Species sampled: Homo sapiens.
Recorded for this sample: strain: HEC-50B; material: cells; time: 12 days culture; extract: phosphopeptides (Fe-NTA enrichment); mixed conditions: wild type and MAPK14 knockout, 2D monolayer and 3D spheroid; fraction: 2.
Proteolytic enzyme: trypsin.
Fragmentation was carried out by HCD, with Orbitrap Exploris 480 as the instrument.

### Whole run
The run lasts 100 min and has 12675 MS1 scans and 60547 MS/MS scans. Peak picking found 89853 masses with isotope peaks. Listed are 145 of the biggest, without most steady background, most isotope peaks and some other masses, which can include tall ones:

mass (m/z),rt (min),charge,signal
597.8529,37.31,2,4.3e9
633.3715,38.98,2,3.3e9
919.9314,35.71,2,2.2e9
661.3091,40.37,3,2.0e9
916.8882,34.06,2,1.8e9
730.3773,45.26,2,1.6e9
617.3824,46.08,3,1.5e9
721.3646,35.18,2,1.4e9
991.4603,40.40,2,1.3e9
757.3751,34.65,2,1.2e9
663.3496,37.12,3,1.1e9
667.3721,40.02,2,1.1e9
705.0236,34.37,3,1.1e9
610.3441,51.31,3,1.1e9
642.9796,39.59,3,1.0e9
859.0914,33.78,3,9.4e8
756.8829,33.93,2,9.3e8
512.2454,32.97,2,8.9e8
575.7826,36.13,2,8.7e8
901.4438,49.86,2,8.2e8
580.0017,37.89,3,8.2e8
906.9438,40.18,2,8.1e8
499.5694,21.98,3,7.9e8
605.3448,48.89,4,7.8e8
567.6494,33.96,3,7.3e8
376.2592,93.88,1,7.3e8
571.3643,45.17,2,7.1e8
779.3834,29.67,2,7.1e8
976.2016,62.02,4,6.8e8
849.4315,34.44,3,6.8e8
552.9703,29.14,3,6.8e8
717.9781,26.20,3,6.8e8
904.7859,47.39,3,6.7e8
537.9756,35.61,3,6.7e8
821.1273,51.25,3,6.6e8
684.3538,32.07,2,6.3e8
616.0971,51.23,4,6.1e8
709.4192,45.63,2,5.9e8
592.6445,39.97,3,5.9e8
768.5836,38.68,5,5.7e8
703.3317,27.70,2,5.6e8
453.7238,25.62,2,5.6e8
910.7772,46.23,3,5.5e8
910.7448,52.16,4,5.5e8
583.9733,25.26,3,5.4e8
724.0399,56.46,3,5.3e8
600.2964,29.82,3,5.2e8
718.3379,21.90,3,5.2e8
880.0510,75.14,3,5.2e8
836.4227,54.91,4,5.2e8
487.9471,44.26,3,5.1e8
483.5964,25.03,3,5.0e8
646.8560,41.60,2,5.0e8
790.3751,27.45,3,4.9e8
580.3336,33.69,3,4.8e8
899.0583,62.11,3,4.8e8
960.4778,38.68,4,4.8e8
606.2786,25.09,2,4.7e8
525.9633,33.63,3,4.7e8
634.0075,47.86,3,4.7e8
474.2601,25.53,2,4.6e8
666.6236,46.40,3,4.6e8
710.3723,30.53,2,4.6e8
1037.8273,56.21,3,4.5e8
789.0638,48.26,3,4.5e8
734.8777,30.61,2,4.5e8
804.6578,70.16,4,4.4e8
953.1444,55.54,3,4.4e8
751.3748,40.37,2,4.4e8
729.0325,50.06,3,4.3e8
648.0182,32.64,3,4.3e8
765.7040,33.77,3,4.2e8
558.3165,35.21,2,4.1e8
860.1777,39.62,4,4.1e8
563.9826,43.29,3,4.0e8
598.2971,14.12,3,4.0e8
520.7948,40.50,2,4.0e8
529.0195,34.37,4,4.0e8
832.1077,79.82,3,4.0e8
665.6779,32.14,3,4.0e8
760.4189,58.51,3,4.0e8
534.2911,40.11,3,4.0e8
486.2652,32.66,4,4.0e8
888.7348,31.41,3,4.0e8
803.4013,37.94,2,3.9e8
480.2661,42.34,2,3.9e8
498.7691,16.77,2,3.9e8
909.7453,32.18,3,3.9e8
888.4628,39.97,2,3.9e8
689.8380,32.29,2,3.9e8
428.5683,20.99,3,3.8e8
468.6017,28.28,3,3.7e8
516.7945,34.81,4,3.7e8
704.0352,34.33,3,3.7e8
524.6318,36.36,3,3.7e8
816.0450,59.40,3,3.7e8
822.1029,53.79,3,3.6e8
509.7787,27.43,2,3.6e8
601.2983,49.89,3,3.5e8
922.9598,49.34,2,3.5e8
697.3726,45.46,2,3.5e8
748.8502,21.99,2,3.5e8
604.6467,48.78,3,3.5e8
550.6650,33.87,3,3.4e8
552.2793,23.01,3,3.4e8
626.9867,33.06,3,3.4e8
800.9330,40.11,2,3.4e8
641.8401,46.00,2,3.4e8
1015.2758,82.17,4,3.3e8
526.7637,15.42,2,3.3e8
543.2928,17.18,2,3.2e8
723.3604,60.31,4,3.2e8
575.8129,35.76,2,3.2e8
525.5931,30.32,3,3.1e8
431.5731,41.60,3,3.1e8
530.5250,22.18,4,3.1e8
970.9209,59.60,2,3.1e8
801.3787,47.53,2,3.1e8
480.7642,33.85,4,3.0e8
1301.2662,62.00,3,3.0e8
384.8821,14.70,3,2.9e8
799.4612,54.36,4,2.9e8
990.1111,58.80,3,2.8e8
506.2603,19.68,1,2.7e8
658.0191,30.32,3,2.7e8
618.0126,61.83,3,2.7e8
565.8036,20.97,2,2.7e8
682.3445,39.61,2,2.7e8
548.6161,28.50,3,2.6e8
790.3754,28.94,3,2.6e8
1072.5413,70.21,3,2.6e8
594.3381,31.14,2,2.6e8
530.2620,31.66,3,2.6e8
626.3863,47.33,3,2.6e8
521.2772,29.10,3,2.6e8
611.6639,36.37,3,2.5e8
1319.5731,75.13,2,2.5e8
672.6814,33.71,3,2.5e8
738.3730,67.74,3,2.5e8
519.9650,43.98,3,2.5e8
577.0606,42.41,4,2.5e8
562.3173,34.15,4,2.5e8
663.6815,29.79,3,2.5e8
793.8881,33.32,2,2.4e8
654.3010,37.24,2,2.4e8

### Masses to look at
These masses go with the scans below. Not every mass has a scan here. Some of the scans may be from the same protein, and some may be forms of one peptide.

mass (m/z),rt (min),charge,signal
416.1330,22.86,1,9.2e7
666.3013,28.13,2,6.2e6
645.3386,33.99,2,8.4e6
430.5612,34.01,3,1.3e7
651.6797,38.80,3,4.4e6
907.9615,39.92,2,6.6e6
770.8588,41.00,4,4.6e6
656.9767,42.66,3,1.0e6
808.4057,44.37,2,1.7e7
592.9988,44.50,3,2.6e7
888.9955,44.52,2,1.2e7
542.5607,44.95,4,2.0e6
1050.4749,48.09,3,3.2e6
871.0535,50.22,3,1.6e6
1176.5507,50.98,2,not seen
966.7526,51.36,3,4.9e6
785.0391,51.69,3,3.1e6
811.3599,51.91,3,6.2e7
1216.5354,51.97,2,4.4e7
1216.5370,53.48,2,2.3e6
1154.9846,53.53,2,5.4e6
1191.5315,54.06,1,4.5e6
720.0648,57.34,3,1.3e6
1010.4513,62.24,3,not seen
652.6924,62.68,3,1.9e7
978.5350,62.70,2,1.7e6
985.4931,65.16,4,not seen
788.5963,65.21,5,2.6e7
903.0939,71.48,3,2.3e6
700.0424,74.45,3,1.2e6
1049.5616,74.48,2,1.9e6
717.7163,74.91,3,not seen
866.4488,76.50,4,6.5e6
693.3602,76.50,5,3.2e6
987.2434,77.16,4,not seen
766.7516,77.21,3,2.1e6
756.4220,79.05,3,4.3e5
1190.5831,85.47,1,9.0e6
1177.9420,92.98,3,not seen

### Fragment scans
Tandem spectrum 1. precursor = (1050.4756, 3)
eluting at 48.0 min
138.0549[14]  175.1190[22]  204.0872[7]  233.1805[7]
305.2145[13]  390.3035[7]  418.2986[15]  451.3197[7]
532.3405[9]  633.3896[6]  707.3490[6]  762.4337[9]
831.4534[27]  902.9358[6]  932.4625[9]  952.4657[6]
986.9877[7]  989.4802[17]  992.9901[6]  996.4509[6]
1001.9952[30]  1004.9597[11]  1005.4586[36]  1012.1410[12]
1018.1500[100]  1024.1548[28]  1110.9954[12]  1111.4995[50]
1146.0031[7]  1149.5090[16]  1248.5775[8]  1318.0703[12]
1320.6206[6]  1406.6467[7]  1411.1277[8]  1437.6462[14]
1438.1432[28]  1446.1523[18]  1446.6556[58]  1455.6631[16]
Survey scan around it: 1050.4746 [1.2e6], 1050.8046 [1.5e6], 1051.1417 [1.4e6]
Peptide: (tmtpro)-LNTES(ph)PDRSAC(cam)QSAVC(cam)GPQSSTWAR
Confidence: 99%
Protein: Isoform 2 of Epithelial-stromal interaction protein 1 (EPSTI1, Q96J88-2)
Identified fragments: 175.1190 [y1], 305.2145 [whole tag], 390.3035 [a1], 418.2986 [b1], 532.3405 [b2], 633.3896 [b3], 707.3490 [y6], 762.4337 [b4], 831.4534 [b5-H3PO4], 932.4625 [y8], 989.4802 [y9], 996.4509 [y18-NH3²⁺], 1004.9597 [y18²⁺], 1110.9954 [y20²⁺], 1149.5090 [y10], 1248.5775 [y11], 1406.6467 [y13]

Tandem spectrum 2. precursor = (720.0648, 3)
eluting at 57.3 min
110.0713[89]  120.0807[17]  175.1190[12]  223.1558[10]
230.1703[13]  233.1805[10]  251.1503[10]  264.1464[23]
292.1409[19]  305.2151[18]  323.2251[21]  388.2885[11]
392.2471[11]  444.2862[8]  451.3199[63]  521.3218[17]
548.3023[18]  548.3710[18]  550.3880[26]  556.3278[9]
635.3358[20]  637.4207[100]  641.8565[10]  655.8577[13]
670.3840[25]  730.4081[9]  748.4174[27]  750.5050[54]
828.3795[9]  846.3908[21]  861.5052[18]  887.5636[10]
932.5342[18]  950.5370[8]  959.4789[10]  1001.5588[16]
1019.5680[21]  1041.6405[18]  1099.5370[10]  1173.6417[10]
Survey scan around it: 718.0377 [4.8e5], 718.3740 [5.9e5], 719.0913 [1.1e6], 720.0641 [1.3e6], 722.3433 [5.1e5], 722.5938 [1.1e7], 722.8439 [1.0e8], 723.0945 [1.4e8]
Peptide: (tmtpro)-SSS(ph)SLLASPGHISVK(tmtpro)
Confidence: 55%
Other contenders: (tmtpro)-SS(ph)SSLLASPGHISVK(tmtpro) (prob. 30%); (tmtpro)-SSSS(ph)LLASPGHISVK(tmtpro) (prob. 5%)
The doubt is over which residue is modified.
Protein: Extended synaptotagmin-2 (ESYT2, A0FGR8)
Identified fragments for the leading candidate: 110.0713 [immonium H], 223.1558 [internal HI-CO], 251.1503 [internal HI], 292.1409 [internal PGH], 305.2151 [whole tag], 392.2471 [b1], 444.2862 [y5²⁺], 451.3199 [y1], 521.3218 [y7²⁺], 548.3023 [b3-H3PO4], 550.3880 [y2], 556.3278 [y8-NH3²⁺], 635.3358 [b4-H3PO4], 637.4207 [y3], 655.8577 [b11-H3PO4²⁺], 748.4174 [b5-H3PO4], 750.5050 [y4], 828.3795 [b5-H2O], 846.3908 [b5], 861.5052 [b6-H3PO4], 887.5636 [y5], 932.5342 [b7-H3PO4], 959.4789 [b6], 1019.5680 [b8-H3PO4], 1041.6405 [y7], 1099.5370 [b8-H2O], 1173.6417 [b10-H3PO4]

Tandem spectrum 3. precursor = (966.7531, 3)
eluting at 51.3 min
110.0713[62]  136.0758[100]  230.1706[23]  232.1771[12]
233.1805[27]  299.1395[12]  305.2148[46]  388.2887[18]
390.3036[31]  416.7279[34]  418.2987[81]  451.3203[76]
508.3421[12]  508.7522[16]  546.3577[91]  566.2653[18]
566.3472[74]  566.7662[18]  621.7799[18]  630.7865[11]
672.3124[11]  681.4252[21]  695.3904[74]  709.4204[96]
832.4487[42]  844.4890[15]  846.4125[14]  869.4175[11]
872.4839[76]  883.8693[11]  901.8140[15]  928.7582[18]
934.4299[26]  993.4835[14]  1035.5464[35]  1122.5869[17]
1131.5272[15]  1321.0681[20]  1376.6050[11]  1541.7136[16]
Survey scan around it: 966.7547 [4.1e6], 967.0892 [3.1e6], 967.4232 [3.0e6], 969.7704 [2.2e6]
Peptide: (tmtpro)-LQYYYSSSEDEDS(ph)DHEDK(tmtpro)
Confidence: 99%
Protein: Phosducin-like protein (PDCL, Q13371)
Identified fragments: 110.0713 [immonium H], 136.0758 [immonium Y], 305.2148 [whole tag], 390.3036 [a1], 416.7279 [y4²⁺], 418.2987 [b1], 451.3203 [y1], 508.7522 [y6-H3PO4²⁺], 546.3577 [b2], 566.2653 [y7-H3PO4²⁺], 566.3472 [y2], 566.7662 [y7-H3PO4²⁺ 13C], 630.7865 [y8-H3PO4²⁺], 681.4252 [a3], 695.3904 [y3], 709.4204 [b3], 832.4487 [y4], 844.4890 [a4], 872.4839 [b4], 1035.5464 [b5], 1122.5869 [b6], 1131.5272 [y7-H3PO4]

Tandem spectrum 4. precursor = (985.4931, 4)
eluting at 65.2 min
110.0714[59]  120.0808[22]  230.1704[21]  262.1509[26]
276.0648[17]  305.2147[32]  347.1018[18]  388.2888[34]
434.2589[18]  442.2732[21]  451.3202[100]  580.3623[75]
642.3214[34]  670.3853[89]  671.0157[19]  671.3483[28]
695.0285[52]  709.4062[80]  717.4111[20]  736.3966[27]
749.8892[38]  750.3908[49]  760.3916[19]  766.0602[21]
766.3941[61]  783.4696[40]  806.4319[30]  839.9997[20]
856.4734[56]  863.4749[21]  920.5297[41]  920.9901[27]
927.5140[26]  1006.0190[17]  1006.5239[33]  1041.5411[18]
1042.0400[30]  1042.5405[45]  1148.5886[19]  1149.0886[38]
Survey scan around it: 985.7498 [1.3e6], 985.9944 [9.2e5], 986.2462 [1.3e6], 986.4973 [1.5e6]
Peptide: (tmtpro)-HIDIHPENTHILDGNAVDLQAEC(cam)DAFEEK(tmtpro)
Confidence: 99%
Protein: Glucosamine-6-phosphate deaminase 1 (GNPDA1, P46926)
Identified fragments: 110.0714 [immonium H], 120.0808 [immonium F], 276.0648 [internal C(cam)D], 305.2147 [whole tag], 347.1018 [internal C(cam)DA], 442.2732 [b1], 451.3202 [y1], 580.3623 [y2], 670.3853 [b3], 671.0157 [b15³⁺], 671.3483 [b15³⁺ 13C], 709.4062 [y3], 749.8892 [b10²⁺], 750.3908 [b10²⁺ 13C], 766.0602 [b18³⁺], 783.4696 [b4], 806.4319 [b11²⁺], 856.4734 [y4], 920.5297 [b5], 927.5140 [y5], 1006.0190 [b15²⁺], 1006.5239 [b15²⁺ 13C], 1041.5411 [b16²⁺], 1042.0400 [b16²⁺ 13C], 1042.5405 [y6], 1148.5886 [b18²⁺], 1149.0886 [b18²⁺ 13C]

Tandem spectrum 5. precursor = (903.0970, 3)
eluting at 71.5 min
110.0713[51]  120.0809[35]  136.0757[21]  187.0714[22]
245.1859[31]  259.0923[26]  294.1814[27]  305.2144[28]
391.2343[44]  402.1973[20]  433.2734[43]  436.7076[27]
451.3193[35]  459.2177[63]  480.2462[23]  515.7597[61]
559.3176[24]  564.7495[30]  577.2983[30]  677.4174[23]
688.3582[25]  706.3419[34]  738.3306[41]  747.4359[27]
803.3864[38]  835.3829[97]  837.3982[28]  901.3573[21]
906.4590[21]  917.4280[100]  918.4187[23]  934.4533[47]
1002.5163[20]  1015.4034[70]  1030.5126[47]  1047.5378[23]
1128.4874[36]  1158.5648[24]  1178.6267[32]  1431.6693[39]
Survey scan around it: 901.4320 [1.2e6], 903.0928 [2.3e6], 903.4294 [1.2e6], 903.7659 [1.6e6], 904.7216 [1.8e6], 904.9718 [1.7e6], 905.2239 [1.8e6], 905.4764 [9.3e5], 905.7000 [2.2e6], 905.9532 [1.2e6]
Peptide: (tmtpro)-QGS(ph)EDNLQGTDPPPVGEEEVLL
Confidence: 90%
Protein: Isoform 3 of Calcium/calmodulin-dependent protein kinase kinase 2 (CAMKK2, Q96RR4-3)
Identified fragments: 245.1859 [y2], 294.1814 [internal PPV], 305.2144 [whole tag], 391.2343 [internal PPPV], 433.2734 [b1], 480.2462 [internal PPVGE], 559.3176 [b3-H3PO4], 577.2983 [internal PPPVGE], 688.3582 [b4-H3PO4], 803.3864 [b5-H3PO4], 901.3573 [b5], 917.4280 [b6-H3PO4], 1015.4034 [b6], 1030.5126 [b7-H3PO4], 1128.4874 [b7], 1158.5648 [b8-H3PO4], 1178.6267 [y11], 1431.6693 [b11-H3PO4]

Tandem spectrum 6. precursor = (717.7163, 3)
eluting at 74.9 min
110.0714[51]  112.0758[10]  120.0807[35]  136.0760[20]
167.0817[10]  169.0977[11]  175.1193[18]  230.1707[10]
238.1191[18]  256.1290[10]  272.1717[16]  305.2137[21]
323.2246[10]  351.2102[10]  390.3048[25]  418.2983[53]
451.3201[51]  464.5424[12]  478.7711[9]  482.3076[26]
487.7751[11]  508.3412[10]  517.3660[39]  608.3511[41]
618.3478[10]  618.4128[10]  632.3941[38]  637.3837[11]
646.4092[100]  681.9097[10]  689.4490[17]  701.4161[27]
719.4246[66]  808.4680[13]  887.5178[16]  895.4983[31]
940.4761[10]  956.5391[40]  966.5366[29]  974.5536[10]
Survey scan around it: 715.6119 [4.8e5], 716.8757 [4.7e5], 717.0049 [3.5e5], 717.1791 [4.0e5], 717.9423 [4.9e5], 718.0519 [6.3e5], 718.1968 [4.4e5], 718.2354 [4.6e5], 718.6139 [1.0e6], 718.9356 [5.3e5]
Peptide: (tmtpro)-LVDSPASLASSLGS(ph)PLPR
Confidence: 98%
Protein: Transducin-like enhancer protein 2 (TLE2, Q04725)
Identified fragments: 169.0977 [internal PA], 175.1193 [y1], 238.1191 [internal SPA-H2O], 256.1290 [internal SPA], 272.1717 [y2], 305.2137 [whole tag], 390.3048 [a1], 418.2983 [b1], 482.3076 [y4], 517.3660 [b2], 608.3511 [y6-H3PO4], 632.3941 [b3], 701.4161 [b4-H2O], 719.4246 [b4], 808.4680 [y8-H3PO4], 887.5178 [b6], 895.4983 [y9-H3PO4], 956.5391 [b7-H2O], 966.5366 [y10-H3PO4], 974.5536 [b7]

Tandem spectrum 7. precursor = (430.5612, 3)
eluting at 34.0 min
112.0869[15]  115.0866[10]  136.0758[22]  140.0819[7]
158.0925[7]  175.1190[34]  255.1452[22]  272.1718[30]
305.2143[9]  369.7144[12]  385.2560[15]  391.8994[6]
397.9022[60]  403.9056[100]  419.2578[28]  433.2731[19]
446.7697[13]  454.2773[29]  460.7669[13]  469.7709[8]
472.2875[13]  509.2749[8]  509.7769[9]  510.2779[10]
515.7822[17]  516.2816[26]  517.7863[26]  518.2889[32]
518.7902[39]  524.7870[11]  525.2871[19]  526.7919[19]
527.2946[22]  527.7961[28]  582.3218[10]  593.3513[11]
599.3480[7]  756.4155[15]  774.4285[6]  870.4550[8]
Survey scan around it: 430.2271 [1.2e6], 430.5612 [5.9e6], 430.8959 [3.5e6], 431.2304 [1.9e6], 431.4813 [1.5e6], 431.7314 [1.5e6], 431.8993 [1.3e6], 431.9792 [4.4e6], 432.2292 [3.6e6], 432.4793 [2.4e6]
Peptide: (tmtpro)-NYRS(ph)LPR
Confidence: 99%
Protein: Partitioning defective 3 homolog (PARD3, Q8TEW0)
Identified fragments: 112.0869 [immonium R-NH3], 136.0758 [immonium Y], 158.0925 [y1-NH3], 175.1190 [y1], 255.1452 [y2-NH3], 272.1718 [y2], 305.2143 [whole tag], 369.7144 [b3²⁺], 385.2560 [y3], 397.9022 [precursor-H3PO4³⁺], 419.2578 [b1], 454.2773 [y4-H3PO4], 460.7669 [b5-H3PO4²⁺], 582.3218 [b2]

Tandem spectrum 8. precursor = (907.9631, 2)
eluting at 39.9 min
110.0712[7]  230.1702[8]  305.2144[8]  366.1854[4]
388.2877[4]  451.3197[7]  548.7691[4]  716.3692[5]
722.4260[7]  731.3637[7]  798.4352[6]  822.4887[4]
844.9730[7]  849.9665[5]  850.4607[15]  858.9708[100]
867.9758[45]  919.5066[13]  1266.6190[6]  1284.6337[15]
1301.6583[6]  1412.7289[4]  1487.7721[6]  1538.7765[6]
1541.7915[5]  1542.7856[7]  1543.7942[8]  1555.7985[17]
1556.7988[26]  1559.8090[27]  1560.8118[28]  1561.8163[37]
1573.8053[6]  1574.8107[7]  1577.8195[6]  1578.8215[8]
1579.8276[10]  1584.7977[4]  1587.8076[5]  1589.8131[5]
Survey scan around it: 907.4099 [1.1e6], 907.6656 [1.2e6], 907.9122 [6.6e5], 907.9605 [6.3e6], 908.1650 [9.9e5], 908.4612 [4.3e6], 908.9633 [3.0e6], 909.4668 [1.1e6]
Peptide: (tmtpro)-GFGRQS(ph)MSEK(tmtpro)
Confidence: 60%
Protein: Partitioning defective 3 homolog (PARD3, Q8TEW0), if the peptide is right
Identified fragments: 305.2144 [whole tag], 451.3197 [y1], 722.4260 [b4], 798.4352 [y4], 858.9708 [precursor-H3PO4²⁺], 919.5066 [b6-H3PO4], 1266.6190 [b9-H3PO4]

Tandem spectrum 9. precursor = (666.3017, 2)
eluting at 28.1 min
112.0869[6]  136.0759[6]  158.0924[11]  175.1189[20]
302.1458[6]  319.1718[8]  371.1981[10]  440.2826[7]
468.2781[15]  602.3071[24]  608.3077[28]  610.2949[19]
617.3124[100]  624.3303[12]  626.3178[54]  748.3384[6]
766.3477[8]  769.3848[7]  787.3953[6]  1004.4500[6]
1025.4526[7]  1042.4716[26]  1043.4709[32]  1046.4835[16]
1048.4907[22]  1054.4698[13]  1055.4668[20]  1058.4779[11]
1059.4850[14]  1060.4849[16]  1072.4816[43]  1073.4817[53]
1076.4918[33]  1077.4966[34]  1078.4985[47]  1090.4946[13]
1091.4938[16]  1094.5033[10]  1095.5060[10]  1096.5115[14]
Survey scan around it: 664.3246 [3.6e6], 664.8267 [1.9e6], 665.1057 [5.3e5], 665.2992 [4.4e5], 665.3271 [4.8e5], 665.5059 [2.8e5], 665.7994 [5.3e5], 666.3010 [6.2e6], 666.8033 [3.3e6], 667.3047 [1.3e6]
Peptide: (tmtpro)-YSS(ph)YQGSR
Confidence: 75%
Other contenders: (tmtpro)-YS(ph)SYQGSR (prob. 25%)
The doubt is over which residue is modified.
Protein: Partitioning defective 3 homolog (PARD3, Q8TEW0)
Identified fragments for the leading candidate: 112.0869 [immonium R-NH3], 136.0759 [immonium Y], 158.0924 [y1-NH3], 175.1189 [y1], 302.1458 [y3-NH3], 319.1718 [y3], 440.2826 [a1], 468.2781 [b1], 610.2949 [y5], 617.3124 [precursor-H3PO4²⁺], 624.3303 [b3-H3PO4], 766.3477 [y7-H3PO4], 787.3953 [b4-H3PO4]

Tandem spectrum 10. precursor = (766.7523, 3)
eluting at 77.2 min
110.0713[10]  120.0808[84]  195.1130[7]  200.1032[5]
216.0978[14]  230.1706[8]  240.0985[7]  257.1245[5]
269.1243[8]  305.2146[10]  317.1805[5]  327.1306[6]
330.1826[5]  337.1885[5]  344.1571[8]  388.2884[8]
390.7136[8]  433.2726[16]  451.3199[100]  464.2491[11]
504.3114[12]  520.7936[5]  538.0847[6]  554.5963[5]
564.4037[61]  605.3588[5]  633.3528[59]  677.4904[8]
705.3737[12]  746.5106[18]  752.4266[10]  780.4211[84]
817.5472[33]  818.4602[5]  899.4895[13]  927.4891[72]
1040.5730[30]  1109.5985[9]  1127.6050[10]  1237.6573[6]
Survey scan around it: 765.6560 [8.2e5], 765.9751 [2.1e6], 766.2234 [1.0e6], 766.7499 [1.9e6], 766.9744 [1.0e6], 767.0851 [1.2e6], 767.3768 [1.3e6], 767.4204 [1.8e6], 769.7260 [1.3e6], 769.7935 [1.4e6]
Peptide: (tmtpro)-QAEFFLSQQAS(ph)LLK(tmtpro)
Confidence: 99%
Protein: Anaphase-promoting complex subunit 5 (ANAPC5, Q9UJX4)
Identified fragments: 120.0808 [immonium F], 200.1032 [internal QA], 216.0978 [internal SQ], 257.1245 [internal QQ], 305.2146 [whole tag], 344.1571 [internal SQQ], 433.2726 [b1], 451.3199 [y1], 504.3114 [b2], 564.4037 [y2], 605.3588 [a3], 633.3528 [b3], 677.4904 [y3], 746.5106 [y4-H3PO4], 752.4266 [a4], 780.4211 [b4], 817.5472 [y5-H3PO4], 899.4895 [a5], 927.4891 [b5], 1040.5730 [b6], 1109.5985 [b7-H2O], 1127.6050 [b7], 1237.6573 [b8-H2O]

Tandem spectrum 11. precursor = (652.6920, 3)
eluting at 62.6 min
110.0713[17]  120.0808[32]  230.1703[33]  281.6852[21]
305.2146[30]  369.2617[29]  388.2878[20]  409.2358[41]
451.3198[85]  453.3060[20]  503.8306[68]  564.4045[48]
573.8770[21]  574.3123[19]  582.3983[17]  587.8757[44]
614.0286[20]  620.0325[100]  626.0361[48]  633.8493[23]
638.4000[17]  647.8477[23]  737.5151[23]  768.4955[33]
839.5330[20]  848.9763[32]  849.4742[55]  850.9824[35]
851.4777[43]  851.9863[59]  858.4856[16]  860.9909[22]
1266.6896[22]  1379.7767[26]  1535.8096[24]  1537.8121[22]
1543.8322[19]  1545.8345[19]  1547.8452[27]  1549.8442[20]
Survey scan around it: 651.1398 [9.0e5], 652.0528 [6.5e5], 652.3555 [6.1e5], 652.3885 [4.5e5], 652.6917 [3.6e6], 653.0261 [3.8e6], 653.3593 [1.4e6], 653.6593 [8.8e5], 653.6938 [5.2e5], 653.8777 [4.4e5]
Peptide: (tmtpro)-TRWS(ph)TTAGFLK(tmtpro)
Confidence: 95%
Protein: Partitioning defective 3 homolog (PARD3, Q8TEW0)
Identified fragments: 120.0808 [immonium F], 281.6852 [b2²⁺], 305.2146 [whole tag], 409.2358 [b4-H3PO4²⁺], 451.3198 [y1], 564.4045 [y2], 574.3123 [b8-H3PO4²⁺], 620.0325 [precursor-H3PO4³⁺], 647.8477 [b9-H3PO4²⁺], 768.4955 [y4], 839.5330 [y5]

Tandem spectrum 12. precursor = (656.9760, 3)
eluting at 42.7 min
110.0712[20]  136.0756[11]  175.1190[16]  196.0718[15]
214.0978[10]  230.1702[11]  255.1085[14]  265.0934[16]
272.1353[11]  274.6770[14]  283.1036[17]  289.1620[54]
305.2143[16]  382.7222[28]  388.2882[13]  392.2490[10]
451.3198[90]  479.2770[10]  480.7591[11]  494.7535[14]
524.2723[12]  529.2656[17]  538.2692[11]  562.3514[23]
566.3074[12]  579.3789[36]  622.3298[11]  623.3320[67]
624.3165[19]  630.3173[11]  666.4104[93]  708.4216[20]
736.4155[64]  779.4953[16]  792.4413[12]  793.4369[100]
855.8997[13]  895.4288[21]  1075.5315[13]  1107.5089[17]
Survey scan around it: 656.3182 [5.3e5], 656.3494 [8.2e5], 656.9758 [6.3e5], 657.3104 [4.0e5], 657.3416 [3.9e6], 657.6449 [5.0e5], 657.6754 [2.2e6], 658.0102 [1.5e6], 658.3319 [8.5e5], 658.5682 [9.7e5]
Peptide: (tmtpro)-SRFS(ph)PDSQYIDNR
Confidence: 99%
Protein: Partitioning defective 3 homolog (PARD3, Q8TEW0)
Identified fragments: 136.0756 [immonium Y], 175.1190 [y1], 272.1353 [y2-NH3], 274.6770 [b2²⁺], 289.1620 [y2], 305.2143 [whole tag], 382.7222 [b4-H3PO4²⁺], 392.2490 [b1], 624.3165 [precursor-H3PO4³⁺], 895.4288 [y7], 1107.5089 [y9]

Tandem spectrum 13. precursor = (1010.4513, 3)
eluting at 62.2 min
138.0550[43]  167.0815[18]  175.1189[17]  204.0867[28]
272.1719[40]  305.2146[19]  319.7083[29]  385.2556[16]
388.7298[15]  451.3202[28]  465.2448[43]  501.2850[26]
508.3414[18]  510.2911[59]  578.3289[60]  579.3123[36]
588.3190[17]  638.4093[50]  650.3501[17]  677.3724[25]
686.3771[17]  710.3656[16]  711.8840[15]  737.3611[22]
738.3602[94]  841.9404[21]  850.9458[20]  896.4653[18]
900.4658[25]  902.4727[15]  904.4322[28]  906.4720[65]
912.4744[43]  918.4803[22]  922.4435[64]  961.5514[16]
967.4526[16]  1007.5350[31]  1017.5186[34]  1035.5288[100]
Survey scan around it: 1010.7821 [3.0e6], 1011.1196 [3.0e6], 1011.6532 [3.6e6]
Peptide: (tmtpro)-C(cam)IC(cam)PSLPYS(ph)PVSS(ph)PQSS(ph)PRLPR
Confidence: 40%
Other contenders: (tmtpro)-C(cam)IC(cam)PSLPYSPVS(ph)S(ph)PQSS(ph)PRLPR (prob. 15%); (tmtpro)-C(cam)IC(cam)PSLPYS(ph)PVS(ph)SPQSS(ph)PRLPR (prob. 10%); (tmtpro)-C(cam)IC(cam)PSLPY(ph)SPVSS(ph)PQSS(ph)PRLPR (prob. 5%)
The doubt is over which residue is modified.
Protein: Isoform 3 of Calcium/calmodulin-dependent protein kinase kinase 2 (CAMKK2, Q96RR4-3) (or a close relative), if the peptide is right
Identified fragments for the leading candidate: 175.1189 [y1], 272.1719 [y2], 305.2146 [whole tag], 319.7083 [y5²⁺], 385.2556 [y3], 465.2448 [b1], 510.2911 [y9-H3PO4²⁺], 578.3289 [b2], 638.4093 [y5], 710.3656 [a3], 738.3602 [b3], 904.4322 [b5-H2O], 922.4435 [b5], 1007.5350 [a6], 1017.5186 [b6-H2O], 1035.5288 [b6]

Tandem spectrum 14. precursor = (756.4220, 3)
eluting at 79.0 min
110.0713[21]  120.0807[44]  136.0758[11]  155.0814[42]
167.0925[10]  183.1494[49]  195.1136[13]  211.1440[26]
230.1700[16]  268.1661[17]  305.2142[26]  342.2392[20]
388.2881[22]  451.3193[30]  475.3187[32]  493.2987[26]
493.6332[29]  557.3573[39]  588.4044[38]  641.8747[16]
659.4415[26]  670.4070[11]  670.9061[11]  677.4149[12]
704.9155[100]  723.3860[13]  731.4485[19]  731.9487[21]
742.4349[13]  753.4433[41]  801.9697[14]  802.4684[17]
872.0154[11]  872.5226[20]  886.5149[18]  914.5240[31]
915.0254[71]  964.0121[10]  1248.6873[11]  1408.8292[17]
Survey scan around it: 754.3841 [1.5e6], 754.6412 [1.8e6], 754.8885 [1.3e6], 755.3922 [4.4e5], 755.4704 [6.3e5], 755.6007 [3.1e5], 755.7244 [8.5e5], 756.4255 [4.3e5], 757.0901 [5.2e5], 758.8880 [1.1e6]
Peptide: (tmtpro)-GLLAQGLRPES(ph)PPPAGPLL
Confidence: 99%
Protein: Protein Niban 2 (NIBAN2, Q96TA1)
Identified fragments: 268.1661 [internal GPL], 305.2142 [whole tag], 342.2392 [y3], 475.3187 [b2], 557.3573 [b8²⁺], 588.4044 [b3], 659.4415 [b4], 670.4070 [b10²⁺], 670.9061 [b10²⁺ 13C], 704.9155 [b11-H3PO4²⁺], 753.4433 [b12-H3PO4²⁺], 801.9697 [b13-H3PO4²⁺], 802.4684 [b13-H3PO4²⁺ 13C], 914.5240 [b16-H3PO4²⁺], 1408.8292 [b11-H3PO4]

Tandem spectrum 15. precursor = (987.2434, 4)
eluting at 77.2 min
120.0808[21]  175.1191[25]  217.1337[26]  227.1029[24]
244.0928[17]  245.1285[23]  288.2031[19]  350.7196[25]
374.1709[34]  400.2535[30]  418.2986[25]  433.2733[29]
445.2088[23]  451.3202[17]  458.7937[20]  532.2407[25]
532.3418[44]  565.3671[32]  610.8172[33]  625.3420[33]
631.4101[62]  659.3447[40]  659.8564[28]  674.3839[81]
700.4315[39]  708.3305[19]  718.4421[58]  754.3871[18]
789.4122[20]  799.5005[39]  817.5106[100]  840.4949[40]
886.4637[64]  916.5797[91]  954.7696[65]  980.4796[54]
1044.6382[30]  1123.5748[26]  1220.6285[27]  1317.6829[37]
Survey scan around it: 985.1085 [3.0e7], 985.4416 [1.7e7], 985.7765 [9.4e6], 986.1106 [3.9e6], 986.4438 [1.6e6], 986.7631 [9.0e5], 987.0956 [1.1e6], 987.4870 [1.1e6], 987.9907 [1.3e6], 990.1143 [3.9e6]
Peptide: (tmtpro)-QVVSVVQDEEVGLPFEASPESPPPAS(ph)PDGVTEIR
Confidence: 90%
Protein: Protein Niban 2 (NIBAN2, Q96TA1)
Identified fragments: 120.0808 [immonium F], 175.1191 [y1], 217.1337 [internal PF-CO], 227.1029 [internal PE], 244.0928 [internal QD], 245.1285 [internal PF], 288.2031 [y2], 374.1709 [internal PFE], 433.2733 [b1], 445.2088 [internal PFEA], 532.2407 [internal PFEAS], 532.3418 [b2], 610.8172 [y12-H3PO4²⁺], 631.4101 [b3], 659.3447 [y13-H3PO4²⁺], 674.3839 [y6], 700.4315 [b4-H2O], 708.3305 [y13²⁺], 718.4421 [b4], 789.4122 [y7], 799.5005 [b5-H2O], 817.5106 [b5], 886.4637 [y8], 916.5797 [b6], 1044.6382 [b7], 1123.5748 [y11-H3PO4], 1220.6285 [y12-H3PO4], 1317.6829 [y13-H3PO4]

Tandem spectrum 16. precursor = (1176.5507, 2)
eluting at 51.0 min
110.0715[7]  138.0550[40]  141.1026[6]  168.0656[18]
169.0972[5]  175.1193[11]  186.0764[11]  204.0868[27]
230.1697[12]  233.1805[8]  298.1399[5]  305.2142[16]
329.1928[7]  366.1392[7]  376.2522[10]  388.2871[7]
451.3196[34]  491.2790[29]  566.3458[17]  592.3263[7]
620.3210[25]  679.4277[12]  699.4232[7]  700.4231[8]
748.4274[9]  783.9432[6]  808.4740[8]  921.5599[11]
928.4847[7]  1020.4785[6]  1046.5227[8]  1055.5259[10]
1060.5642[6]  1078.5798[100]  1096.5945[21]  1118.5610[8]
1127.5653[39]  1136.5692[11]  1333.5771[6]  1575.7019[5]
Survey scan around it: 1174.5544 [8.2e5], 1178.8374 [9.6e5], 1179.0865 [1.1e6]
Peptide: (tmtpro)-ADEPSSEES(ph)DLEIDK(tmtpro)
Confidence: 90%
Other contenders: (tmtpro)-ADEPS(ph)SEESDLEIDK(tmtpro) (prob. 5%)
The doubt is over which residue is modified.
Protein: Putative protein FAM10A4 (ST13P4, Q8IZP2) (or a close relative)
Identified fragments for the leading candidate: 305.2142 [whole tag], 376.2522 [b1], 451.3196 [y1], 491.2790 [b2], 566.3458 [y2], 592.3263 [a3], 620.3210 [b3], 679.4277 [y3], 808.4740 [y4], 921.5599 [y5], 1020.4785 [b7], 1127.5653 [precursor-H3PO4²⁺], 1333.5771 [b10-H3PO4], 1575.7019 [b12-H3PO4]

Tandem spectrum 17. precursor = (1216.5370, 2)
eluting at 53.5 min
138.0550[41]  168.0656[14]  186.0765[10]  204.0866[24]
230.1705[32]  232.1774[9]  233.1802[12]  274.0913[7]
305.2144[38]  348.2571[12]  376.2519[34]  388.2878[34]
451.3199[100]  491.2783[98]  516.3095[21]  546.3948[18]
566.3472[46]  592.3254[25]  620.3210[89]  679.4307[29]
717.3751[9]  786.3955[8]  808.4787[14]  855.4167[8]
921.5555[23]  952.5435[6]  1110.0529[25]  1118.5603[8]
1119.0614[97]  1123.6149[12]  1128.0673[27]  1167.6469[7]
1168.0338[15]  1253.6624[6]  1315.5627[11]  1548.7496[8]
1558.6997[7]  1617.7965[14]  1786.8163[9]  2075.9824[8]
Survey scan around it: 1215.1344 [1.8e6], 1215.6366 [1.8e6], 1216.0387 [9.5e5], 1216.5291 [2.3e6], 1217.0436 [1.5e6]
Against scan 16, the neutral mass is about 79.97 Da heavier. Shared peaks include scan 16's b1, b2, b3, y1, y2, y3, y4 and y5.
Peptide: (tmtpro)-ADEPS(ph)S(ph)EESDLEIDK(tmtpro)
Confidence: 95%
Protein: Putative protein FAM10A4 (ST13P4, Q8IZP2) (or a close relative)
Identified fragments: 305.2144 [whole tag], 348.2571 [a1], 376.2519 [b1], 451.3199 [y1], 491.2783 [b2], 566.3472 [y2], 592.3254 [a3], 620.3210 [b3], 679.4307 [y3], 717.3751 [b4], 786.3955 [b5-H3PO4], 808.4787 [y4], 921.5555 [y5], 1123.6149 [y7]

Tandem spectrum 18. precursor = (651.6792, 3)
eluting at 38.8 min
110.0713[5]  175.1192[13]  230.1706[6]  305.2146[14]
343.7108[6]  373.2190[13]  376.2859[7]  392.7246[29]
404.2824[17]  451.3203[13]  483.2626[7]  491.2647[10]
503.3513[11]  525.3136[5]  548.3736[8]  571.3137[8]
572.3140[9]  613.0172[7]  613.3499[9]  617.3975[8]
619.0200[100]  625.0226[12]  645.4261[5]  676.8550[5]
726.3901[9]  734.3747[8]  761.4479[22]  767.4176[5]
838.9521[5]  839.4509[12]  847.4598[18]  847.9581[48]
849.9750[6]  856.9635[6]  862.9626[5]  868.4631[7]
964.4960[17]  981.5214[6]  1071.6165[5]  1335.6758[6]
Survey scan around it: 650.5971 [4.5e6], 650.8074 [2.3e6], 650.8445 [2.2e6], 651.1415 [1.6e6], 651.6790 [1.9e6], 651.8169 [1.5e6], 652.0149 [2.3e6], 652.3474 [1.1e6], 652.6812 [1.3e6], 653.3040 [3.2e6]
Peptide: (tmtpro)-VVNSGLGAS(ph)PASRPTR
Confidence: 99%
Protein: Isoform 2 of Epithelial-stromal interaction protein 1 (EPSTI1, Q96J88-2) (or a close relative)
Identified fragments: 175.1192 [y1], 305.2146 [whole tag], 373.2190 [y3], 376.2859 [a1], 392.7246 [y7²⁺], 404.2824 [b1], 491.2647 [y10-H3PO4²⁺], 503.3513 [b2], 617.3975 [b3], 619.0200 [precursor-H3PO4³⁺], 676.8550 [y14-H3PO4²⁺], 726.3901 [y15-H3PO4²⁺], 761.4479 [b5], 767.4176 [y7-NH3], 981.5214 [y10-H3PO4], 1071.6165 [b9-H3PO4]

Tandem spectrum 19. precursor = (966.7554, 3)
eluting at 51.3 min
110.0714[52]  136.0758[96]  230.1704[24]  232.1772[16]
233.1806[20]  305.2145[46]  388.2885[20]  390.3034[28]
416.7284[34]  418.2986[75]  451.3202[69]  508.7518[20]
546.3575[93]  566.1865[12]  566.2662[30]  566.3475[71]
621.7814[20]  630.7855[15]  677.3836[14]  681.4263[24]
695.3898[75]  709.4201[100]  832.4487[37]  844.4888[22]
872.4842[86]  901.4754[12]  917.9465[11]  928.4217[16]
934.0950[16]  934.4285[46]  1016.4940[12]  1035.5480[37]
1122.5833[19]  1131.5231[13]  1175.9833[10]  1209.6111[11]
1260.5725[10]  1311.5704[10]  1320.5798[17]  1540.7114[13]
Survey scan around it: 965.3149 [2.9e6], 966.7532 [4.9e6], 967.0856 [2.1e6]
Same precursor as scan 3 and at about the same time. Recurring here: that scan's b4, b5, b6, y1, y2, y3, y4 and y4²⁺.
Peptide: (tmtpro)-LQYYYSSSEDEDS(ph)DHEDK(tmtpro)
Confidence: 99%
Protein: Phosducin-like protein (PDCL, Q13371)
Identified fragments: 110.0714 [immonium H], 136.0758 [immonium Y], 305.2145 [whole tag], 390.3034 [a1], 416.7284 [y4²⁺], 418.2986 [b1], 451.3202 [y1], 508.7518 [y6-H3PO4²⁺], 546.3575 [b2], 566.2662 [y7-H3PO4²⁺], 566.3475 [y2], 630.7855 [y8-H3PO4²⁺], 677.3836 [y3-H2O], 681.4263 [a3], 695.3898 [y3], 709.4201 [b3], 832.4487 [y4], 844.4888 [a4], 872.4842 [b4], 934.0950 [precursor-H3PO4³⁺], 934.4285 [precursor-H3PO4³⁺ 13C], 1016.4940 [y6-H3PO4], 1035.5480 [b5], 1122.5833 [b6], 1131.5231 [y7-H3PO4], 1209.6111 [b7], 1260.5725 [y8-H3PO4], 1540.7114 [b10]

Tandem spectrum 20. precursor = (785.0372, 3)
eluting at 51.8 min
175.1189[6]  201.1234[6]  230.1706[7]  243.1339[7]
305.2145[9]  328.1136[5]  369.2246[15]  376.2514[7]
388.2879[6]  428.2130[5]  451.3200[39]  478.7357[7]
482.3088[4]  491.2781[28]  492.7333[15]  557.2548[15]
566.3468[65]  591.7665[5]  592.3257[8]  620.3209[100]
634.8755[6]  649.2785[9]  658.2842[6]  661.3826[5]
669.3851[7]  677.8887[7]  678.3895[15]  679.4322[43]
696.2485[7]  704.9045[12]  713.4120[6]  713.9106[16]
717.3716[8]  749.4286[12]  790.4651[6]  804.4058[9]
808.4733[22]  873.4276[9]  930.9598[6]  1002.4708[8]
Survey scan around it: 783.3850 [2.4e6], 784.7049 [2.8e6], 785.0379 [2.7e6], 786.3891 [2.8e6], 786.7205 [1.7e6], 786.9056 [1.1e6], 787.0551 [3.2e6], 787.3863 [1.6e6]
Peptide: (tmtpro)-ADEPSS(ph)EESDLEIDK(tmtpro) via the M+1 peak
Confidence: 70%
Other contenders: (tmtpro)-ADEPSSEES(ph)DLEIDK(tmtpro) via the M+1 peak (prob. 20%)
The doubt is over which residue is modified.
Protein: Putative protein FAM10A4 (ST13P4, Q8IZP2) (or a close relative)
Identified fragments for the leading candidate: 243.1339 [internal LE], 305.2145 [whole tag], 376.2514 [b1], 451.3200 [y1], 491.2781 [b2], 566.3468 [y2], 592.3257 [a3], 620.3209 [b3], 679.4322 [y3], 717.3716 [b4], 790.4651 [y4-H2O], 804.4058 [b5], 808.4733 [y4], 873.4276 [b6-H3PO4], 1002.4708 [b7-H3PO4]

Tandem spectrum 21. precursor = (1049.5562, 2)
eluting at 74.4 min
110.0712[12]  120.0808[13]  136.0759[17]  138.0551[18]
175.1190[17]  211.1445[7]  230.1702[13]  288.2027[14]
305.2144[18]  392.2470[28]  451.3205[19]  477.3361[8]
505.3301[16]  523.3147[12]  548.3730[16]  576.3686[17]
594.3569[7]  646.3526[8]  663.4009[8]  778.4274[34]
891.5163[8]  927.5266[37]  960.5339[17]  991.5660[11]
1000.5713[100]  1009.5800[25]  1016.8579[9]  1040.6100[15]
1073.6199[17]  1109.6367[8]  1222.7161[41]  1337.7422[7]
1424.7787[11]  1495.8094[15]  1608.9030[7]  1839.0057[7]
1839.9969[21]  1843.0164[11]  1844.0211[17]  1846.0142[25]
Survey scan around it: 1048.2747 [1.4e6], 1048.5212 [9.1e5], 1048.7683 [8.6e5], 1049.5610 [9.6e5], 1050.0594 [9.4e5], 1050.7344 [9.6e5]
Peptide: (tmtpro)-SIASDIS(ph)LPIATQELR
Confidence: 99%
Protein: Extended synaptotagmin-2 (ESYT2, A0FGR8)
Identified fragments: 175.1190 [y1], 211.1445 [internal LP], 288.2027 [y2], 305.2144 [whole tag], 392.2470 [b1], 477.3361 [a2], 505.3301 [b2], 548.3730 [a3], 576.3686 [b3], 646.3526 [y5], 663.4009 [b4], 778.4274 [b5], 891.5163 [b6], 927.5266 [y8], 960.5339 [b7-H3PO4], 1000.5713 [precursor-H3PO4²⁺], 1040.6100 [y9], 1073.6199 [b8-H3PO4], 1109.6367 [y10-H3PO4], 1222.7161 [y11-H3PO4], 1337.7422 [y12-H3PO4], 1424.7787 [y13-H3PO4], 1495.8094 [y14-H3PO4], 1608.9030 [y15-H3PO4]

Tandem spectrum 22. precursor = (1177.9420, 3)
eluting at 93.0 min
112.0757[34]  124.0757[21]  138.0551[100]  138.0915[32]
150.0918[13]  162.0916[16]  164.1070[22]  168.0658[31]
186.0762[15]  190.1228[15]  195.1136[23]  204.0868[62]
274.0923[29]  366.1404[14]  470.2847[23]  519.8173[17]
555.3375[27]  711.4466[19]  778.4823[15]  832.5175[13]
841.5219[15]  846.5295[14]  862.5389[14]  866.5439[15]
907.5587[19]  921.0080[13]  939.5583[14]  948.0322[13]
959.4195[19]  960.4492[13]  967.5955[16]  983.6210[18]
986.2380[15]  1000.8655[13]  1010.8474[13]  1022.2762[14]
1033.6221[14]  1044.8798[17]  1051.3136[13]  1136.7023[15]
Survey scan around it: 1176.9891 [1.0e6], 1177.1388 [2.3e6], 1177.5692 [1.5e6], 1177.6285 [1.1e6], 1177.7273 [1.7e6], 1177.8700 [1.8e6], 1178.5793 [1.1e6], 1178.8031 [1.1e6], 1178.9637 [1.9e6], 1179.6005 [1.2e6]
Peptide: unknown

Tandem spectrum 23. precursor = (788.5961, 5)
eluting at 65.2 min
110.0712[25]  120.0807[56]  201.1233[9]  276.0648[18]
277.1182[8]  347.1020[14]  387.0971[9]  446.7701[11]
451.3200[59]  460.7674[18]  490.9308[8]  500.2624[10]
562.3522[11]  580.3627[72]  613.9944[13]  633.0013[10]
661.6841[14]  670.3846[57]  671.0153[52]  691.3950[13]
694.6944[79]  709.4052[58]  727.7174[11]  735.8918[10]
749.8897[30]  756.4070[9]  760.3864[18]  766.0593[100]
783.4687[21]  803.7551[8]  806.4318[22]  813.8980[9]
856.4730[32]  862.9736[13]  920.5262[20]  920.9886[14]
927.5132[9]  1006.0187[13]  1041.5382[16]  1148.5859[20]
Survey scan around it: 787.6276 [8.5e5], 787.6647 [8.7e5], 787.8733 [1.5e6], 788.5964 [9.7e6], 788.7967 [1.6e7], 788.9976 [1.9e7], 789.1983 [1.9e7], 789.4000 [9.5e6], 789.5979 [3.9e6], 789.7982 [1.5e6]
The same neutral mass as scan 4, in a different charge state and at about the same time. Shared peaks include scan 4's b16²⁺, b18²⁺, b18³⁺, y1, y2, y3, y4 and y5.
Peptide: (tmtpro)-HIDIHPENTHILDGNAVDLQAEC(cam)DAFEEK(tmtpro)
Confidence: 99%
Protein: Glucosamine-6-phosphate deaminase 1 (GNPDA1, P46926)
Identified fragments: 110.0712 [immonium H], 120.0807 [immonium F], 276.0648 [internal C(cam)D], 277.1182 [internal FE], 347.1020 [internal C(cam)DA], 451.3200 [y1], 460.7674 [b5²⁺], 500.2624 [b10³⁺], 562.3522 [y2-H2O], 580.3627 [y2], 613.9944 [b13³⁺], 633.0013 [b14³⁺], 670.3846 [b3], 671.0153 [b15³⁺], 691.3950 [y3-H2O], 694.6944 [b16³⁺], 709.4052 [y3], 727.7174 [b17³⁺], 749.8897 [b10²⁺], 766.0593 [b18³⁺], 783.4687 [b4], 803.7551 [b19³⁺], 806.4318 [b11²⁺], 856.4730 [y4], 862.9736 [b12²⁺], 920.5262 [b5], 927.5132 [y5], 1006.0187 [b15²⁺], 1041.5382 [b16²⁺], 1148.5859 [b18²⁺]

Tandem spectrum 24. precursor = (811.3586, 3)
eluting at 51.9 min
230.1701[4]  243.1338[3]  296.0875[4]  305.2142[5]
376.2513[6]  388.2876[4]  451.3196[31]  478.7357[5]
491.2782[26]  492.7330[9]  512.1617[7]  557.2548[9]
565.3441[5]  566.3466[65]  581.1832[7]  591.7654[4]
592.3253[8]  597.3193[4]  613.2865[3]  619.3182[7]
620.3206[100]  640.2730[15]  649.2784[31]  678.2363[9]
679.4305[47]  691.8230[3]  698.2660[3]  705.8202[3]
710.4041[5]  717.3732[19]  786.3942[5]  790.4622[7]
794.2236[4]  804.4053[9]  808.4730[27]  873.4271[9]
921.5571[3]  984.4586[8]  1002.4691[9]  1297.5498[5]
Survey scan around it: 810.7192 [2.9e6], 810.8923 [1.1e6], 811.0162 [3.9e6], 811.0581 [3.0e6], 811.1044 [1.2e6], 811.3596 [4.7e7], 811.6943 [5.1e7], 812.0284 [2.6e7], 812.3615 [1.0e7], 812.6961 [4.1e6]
The same neutral mass as scan 17, in a different charge state, but 2 min earlier. A modification may sit on another residue here, which would move the fragments between the two sites. Recurring here: scan 17's b2, b3, b4, y1, y2, y3, y4 and y5.
Peptide: (tmtpro)-ADEPSS(ph)EES(ph)DLEIDK(tmtpro)
Confidence: 95%
Other contenders: (tmtpro)-ADEPS(ph)SEES(ph)DLEIDK(tmtpro) (prob. 5%)
The doubt is over which residue is modified.
Protein: Putative protein FAM10A4 (ST13P4, Q8IZP2) (or a close relative)
Identified fragments for the leading candidate: 243.1338 [internal LE], 305.2142 [whole tag], 376.2513 [b1], 451.3196 [y1], 491.2782 [b2], 566.3466 [y2], 592.3253 [a3], 620.3206 [b3], 679.4305 [y3], 717.3732 [b4], 786.3942 [b5-H2O], 790.4622 [y4-H2O], 804.4053 [b5], 808.4730 [y4], 873.4271 [b6-H3PO4], 921.5571 [y5], 1002.4691 [b7-H3PO4]

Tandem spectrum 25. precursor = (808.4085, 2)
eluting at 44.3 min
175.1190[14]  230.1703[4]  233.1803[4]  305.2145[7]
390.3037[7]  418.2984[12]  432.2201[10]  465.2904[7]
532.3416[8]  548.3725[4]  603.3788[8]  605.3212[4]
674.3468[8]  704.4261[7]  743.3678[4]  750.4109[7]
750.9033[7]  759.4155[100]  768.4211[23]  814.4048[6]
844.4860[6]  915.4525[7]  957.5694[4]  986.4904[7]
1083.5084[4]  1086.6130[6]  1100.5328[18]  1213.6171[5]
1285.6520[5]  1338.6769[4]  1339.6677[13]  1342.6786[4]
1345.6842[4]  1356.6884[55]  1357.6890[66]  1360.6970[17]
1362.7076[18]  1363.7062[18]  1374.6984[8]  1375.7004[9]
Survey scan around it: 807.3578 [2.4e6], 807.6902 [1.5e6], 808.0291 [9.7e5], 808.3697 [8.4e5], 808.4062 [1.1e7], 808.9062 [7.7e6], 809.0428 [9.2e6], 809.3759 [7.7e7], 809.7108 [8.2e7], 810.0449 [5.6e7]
Peptide: (tmtpro)-LNATAS(ph)LEQER
Confidence: 99%
Protein: Wolframin (WFS1, O76024)
Identified fragments: 175.1190 [y1], 305.2145 [whole tag], 390.3037 [a1], 418.2984 [b1], 432.2201 [y3], 532.3416 [b2], 603.3788 [b3], 674.3468 [y5], 704.4261 [b4], 743.3678 [y6-H3PO4], 759.4155 [precursor-H3PO4²⁺], 814.4048 [y7-H3PO4], 844.4860 [b6-H3PO4], 915.4525 [y8-H3PO4], 957.5694 [b7-H3PO4], 986.4904 [y9-H3PO4], 1086.6130 [b8-H3PO4], 1100.5328 [y10-H3PO4]

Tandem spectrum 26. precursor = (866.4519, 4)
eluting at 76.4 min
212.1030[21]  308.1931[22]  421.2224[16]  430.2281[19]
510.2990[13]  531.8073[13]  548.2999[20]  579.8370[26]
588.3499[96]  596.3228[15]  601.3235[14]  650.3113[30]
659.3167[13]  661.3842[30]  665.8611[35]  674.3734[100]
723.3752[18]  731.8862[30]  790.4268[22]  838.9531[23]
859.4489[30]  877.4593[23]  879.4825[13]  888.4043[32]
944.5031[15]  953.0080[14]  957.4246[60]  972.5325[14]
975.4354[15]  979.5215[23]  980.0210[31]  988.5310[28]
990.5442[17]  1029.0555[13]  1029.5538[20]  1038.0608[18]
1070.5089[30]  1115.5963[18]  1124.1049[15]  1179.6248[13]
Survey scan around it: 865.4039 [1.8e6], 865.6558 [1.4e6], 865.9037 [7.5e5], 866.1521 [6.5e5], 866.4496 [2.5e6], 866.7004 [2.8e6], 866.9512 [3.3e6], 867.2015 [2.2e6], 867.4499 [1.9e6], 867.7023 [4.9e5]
Peptide: (tmtpro)-SSS(ph)LESLQTAVAEVTLN(deam)GDIPFHRPRPR
Confidence: 90%
Protein: Partitioning defective 3 homolog (PARD3, Q8TEW0)
Identified fragments: 430.2281 [internal SLQT], 531.8073 [y8²⁺], 548.2999 [b3-H3PO4], 579.8370 [y9-NH3²⁺], 588.3499 [y9²⁺], 661.3842 [b4-H3PO4], 665.8611 [y11-NH3²⁺], 674.3734 [y11²⁺], 723.3752 [y12-NH3²⁺], 731.8862 [y12²⁺], 790.4268 [b5-H3PO4], 838.9531 [y14²⁺], 877.4593 [b6-H3PO4], 879.4825 [y15-H2O²⁺], 888.4043 [b5], 944.5031 [y16-NH3²⁺], 953.0080 [y16²⁺], 957.4246 [b6-H2O], 975.4354 [b6], 979.5215 [y17-H2O²⁺], 980.0210 [y17-NH3²⁺], 988.5310 [y17²⁺], 990.5442 [b7-H3PO4], 1029.0555 [y18-H2O²⁺], 1029.5538 [y18-NH3²⁺], 1038.0608 [y18²⁺], 1070.5089 [b7-H2O], 1115.5963 [y20-NH3²⁺], 1124.1049 [y20²⁺], 1179.6248 [y21-NH3²⁺]

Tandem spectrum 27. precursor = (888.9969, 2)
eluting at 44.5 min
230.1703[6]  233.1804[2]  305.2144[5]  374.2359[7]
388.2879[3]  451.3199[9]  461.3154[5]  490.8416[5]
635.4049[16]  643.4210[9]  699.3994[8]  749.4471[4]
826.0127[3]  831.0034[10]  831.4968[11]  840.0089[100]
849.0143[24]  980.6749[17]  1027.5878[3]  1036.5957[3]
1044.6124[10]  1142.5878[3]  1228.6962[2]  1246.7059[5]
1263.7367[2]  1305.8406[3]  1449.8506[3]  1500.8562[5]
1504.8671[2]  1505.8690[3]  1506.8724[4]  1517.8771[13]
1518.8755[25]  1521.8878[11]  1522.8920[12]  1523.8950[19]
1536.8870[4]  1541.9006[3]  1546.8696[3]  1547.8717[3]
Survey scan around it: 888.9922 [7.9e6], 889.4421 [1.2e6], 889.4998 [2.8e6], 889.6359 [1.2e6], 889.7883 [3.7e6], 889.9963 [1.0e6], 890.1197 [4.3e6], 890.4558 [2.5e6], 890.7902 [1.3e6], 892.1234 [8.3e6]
Peptide: (tmtpro)-RLS(ph)SSLNPSK(tmtpro)
Confidence: 90%
Protein: Serine/threonine-protein kinase ATR (ATR, Q13535)
Identified fragments: 305.2144 [whole tag], 451.3199 [y1], 461.3154 [b1], 635.4049 [y3], 643.4210 [b3-H3PO4], 749.4471 [y4], 840.0089 [precursor-H3PO4²⁺], 1036.5957 [y7], 1044.6124 [b7-H3PO4], 1142.5878 [b7], 1228.6962 [b9-H3PO4]

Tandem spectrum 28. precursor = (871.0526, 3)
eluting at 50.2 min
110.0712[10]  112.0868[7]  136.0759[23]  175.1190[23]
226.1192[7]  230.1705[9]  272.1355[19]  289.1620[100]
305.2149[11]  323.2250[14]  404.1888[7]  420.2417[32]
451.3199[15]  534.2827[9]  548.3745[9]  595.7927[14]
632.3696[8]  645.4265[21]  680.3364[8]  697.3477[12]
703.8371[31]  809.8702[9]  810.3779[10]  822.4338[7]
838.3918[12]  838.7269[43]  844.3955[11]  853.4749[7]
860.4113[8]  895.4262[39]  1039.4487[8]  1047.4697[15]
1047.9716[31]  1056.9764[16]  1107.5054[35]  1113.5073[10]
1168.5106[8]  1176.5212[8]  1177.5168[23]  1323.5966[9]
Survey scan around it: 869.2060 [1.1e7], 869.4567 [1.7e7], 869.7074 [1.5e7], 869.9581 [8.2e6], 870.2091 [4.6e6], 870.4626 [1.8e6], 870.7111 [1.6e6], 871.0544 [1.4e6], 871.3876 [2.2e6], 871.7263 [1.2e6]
Compared with scan 12, the neutral mass is about 642.23 Da heavier. Shared peaks include that scan's y1, y2, y7 and y9.
Peptide: (tmtpro)-N(deam)NYY(ph)SSRFSPDSQYIDNR
Confidence: 85%
Other contenders: (tmtpro)-NN(deam)YY(ph)SSRFSPDSQYIDNR (prob. 5%)
Protein: Partitioning defective 3 homolog (PARD3, Q8TEW0)
Identified fragments for the leading candidate: 112.0868 [immonium R-NH3], 136.0759 [immonium Y], 175.1190 [y1], 272.1355 [y2-NH3], 289.1620 [y2], 305.2149 [whole tag], 404.1888 [y3], 420.2417 [b1], 534.2827 [b2], 680.3364 [y5], 697.3477 [b3], 838.3918 [precursor-H3PO4³⁺], 895.4262 [y7], 1107.5054 [y9], 1176.5212 [y10-H2O], 1177.5168 [y10-NH3], 1323.5966 [y11-H2O]

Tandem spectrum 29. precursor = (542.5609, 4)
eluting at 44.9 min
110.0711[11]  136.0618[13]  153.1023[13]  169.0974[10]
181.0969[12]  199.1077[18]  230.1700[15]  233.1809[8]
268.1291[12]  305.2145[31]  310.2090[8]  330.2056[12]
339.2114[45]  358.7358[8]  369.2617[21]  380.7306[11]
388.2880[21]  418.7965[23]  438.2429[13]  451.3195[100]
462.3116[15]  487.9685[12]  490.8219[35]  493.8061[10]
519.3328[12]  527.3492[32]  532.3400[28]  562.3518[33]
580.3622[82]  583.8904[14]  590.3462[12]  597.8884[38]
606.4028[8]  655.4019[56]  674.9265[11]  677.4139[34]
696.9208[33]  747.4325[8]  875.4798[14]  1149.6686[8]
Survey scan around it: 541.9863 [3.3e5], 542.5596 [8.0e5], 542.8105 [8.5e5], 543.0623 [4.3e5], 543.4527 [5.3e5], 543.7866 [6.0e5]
Peptide: (tmtpro)-K(tmtpro)VSGTLDT(ph)PEK(tmtpro)
Confidence: 99%
Protein: MKI67 FHA domain-interacting nucleolar phosphoprotein (NIFK, Q9BYG3)
Identified fragments: 305.2145 [whole tag], 330.2056 [y3-H2O²⁺], 339.2114 [y3²⁺], 369.2617 [b1²⁺], 380.7306 [y4-H3PO4²⁺], 418.7965 [b2²⁺], 438.2429 [y5-H3PO4²⁺], 451.3195 [y1], 462.3116 [b3²⁺], 490.8219 [b4²⁺], 532.3400 [b5-H2O²⁺], 562.3518 [y2-H2O], 580.3622 [y2], 597.8884 [b6²⁺], 655.4019 [b7²⁺], 677.4139 [y3], 696.9208 [b8-H3PO4²⁺], 875.4798 [y5-H3PO4]

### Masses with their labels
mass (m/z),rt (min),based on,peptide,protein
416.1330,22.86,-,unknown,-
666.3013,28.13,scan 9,(tmtpro)-YSS(ph)YQGSR (site uncertain),PARD3
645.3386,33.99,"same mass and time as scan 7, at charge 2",(tmtpro)-NYRS(ph)LPR,PARD3
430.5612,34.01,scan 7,(tmtpro)-NYRS(ph)LPR,PARD3
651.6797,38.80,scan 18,(tmtpro)-VVNSGLGAS(ph)PASRPTR,EPSTI1 (or a close relative)
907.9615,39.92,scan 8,(tmtpro)-GFGRQS(ph)MSEK(tmtpro) (uncertain),"PARD3, if the peptide is right"
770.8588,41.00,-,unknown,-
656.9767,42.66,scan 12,(tmtpro)-SRFS(ph)PDSQYIDNR,PARD3
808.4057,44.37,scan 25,(tmtpro)-LNATAS(ph)LEQER,WFS1
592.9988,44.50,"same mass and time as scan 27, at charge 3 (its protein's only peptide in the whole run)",(tmtpro)-RLS(ph)SSLNPSK(tmtpro),ATR (rests on one peptide)
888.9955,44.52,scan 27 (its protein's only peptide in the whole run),(tmtpro)-RLS(ph)SSLNPSK(tmtpro),ATR (rests on one peptide)
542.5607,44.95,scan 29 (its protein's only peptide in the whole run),(tmtpro)-K(tmtpro)VSGTLDT(ph)PEK(tmtpro),NIFK (rests on one peptide)
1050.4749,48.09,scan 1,(tmtpro)-LNTES(ph)PDRSAC(cam)QSAVC(cam)GPQSSTWAR,EPSTI1
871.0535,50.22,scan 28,(tmtpro)-N(deam)NYY(ph)SSRFSPDSQYIDNR,PARD3
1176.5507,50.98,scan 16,(tmtpro)-ADEPSSEES(ph)DLEIDK(tmtpro) (site uncertain),ST13P4 (or a close relative)
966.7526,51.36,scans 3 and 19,(tmtpro)-LQYYYSSSEDEDS(ph)DHEDK(tmtpro),PDCL
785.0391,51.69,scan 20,(tmtpro)-ADEPSS(ph)EESDLEIDK(tmtpro) via the M+1 peak (site uncertain),ST13P4 (or a close relative)
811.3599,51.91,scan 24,(tmtpro)-ADEPSS(ph)EES(ph)DLEIDK(tmtpro) (site uncertain),ST13P4 (or a close relative)
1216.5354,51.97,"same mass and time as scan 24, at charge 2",(tmtpro)-ADEPSS(ph)EES(ph)DLEIDK(tmtpro) (site uncertain),ST13P4 (or a close relative)
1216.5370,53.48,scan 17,(tmtpro)-ADEPS(ph)S(ph)EESDLEIDK(tmtpro),ST13P4 (or a close relative)
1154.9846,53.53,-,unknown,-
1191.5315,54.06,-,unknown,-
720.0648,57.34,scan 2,(tmtpro)-SSS(ph)SLLASPGHISVK(tmtpro) (site uncertain),ESYT2
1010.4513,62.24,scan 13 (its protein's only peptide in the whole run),(tmtpro)-C(cam)IC(cam)PSLPYS(ph)PVSS(ph)PQSS(ph)PRLPR (only a guess),"CAMKK2 (or a close relative), if the peptide is right (rests on one peptide)"
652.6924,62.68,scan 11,(tmtpro)-TRWS(ph)TTAGFLK(tmtpro),PARD3
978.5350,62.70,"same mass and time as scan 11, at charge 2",(tmtpro)-TRWS(ph)TTAGFLK(tmtpro),PARD3
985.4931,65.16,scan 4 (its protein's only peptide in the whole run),(tmtpro)-HIDIHPENTHILDGNAVDLQAEC(cam)DAFEEK(tmtpro),GNPDA1 (rests on one peptide)
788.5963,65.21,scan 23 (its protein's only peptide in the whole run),(tmtpro)-HIDIHPENTHILDGNAVDLQAEC(cam)DAFEEK(tmtpro),GNPDA1 (rests on one peptide)
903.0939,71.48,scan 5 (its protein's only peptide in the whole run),(tmtpro)-QGS(ph)EDNLQGTDPPPVGEEEVLL,CAMKK2 (rests on one peptide)
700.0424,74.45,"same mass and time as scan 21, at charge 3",(tmtpro)-SIASDIS(ph)LPIATQELR,ESYT2
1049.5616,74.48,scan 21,(tmtpro)-SIASDIS(ph)LPIATQELR,ESYT2
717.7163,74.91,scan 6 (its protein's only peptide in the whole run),(tmtpro)-LVDSPASLASSLGS(ph)PLPR,TLE2 (rests on one peptide)
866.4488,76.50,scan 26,(tmtpro)-SSS(ph)LESLQTAVAEVTLN(deam)GDIPFHRPRPR,PARD3
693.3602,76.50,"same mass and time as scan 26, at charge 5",(tmtpro)-SSS(ph)LESLQTAVAEVTLN(deam)GDIPFHRPRPR,PARD3
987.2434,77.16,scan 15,(tmtpro)-QVVSVVQDEEVGLPFEASPESPPPAS(ph)PDGVTEIR,NIBAN2
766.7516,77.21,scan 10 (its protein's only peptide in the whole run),(tmtpro)-QAEFFLSQQAS(ph)LLK(tmtpro),ANAPC5 (rests on one peptide)
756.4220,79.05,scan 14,(tmtpro)-GLLAQGLRPES(ph)PPPAGPLL,NIBAN2
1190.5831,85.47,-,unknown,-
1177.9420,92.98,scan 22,unknown,-

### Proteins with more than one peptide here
- Scans 1 and 18: 2 peptides of Isoform 2 of Epithelial-stromal interaction protein 1 (EPSTI1, Q96J88-2). These scans cover residues 7-22 and 197-221 of its 307 residues. 1 of the peptides could also come from a close relative.
- Scans 2 and 21: 2 peptides of Extended synaptotagmin-2 (ESYT2, A0FGR8). These scans cover residues 736-750 and 755-770 of its 921 residues.
- Scans 7, 9, 11, 12, 26 and 28: 6 peptides of Partitioning defective 3 homolog (PARD3, Q8TEW0). These scans cover residues 171-181, 198-204, 375-392, 887-914 and 1259-1266 of its 1356 residues. Scan 8 may belong here too.
- Scans 14 and 15: 2 peptides of Protein Niban 2 (NIBAN2, Q96TA1). These scans cover residues 621-673 of its 746 residues.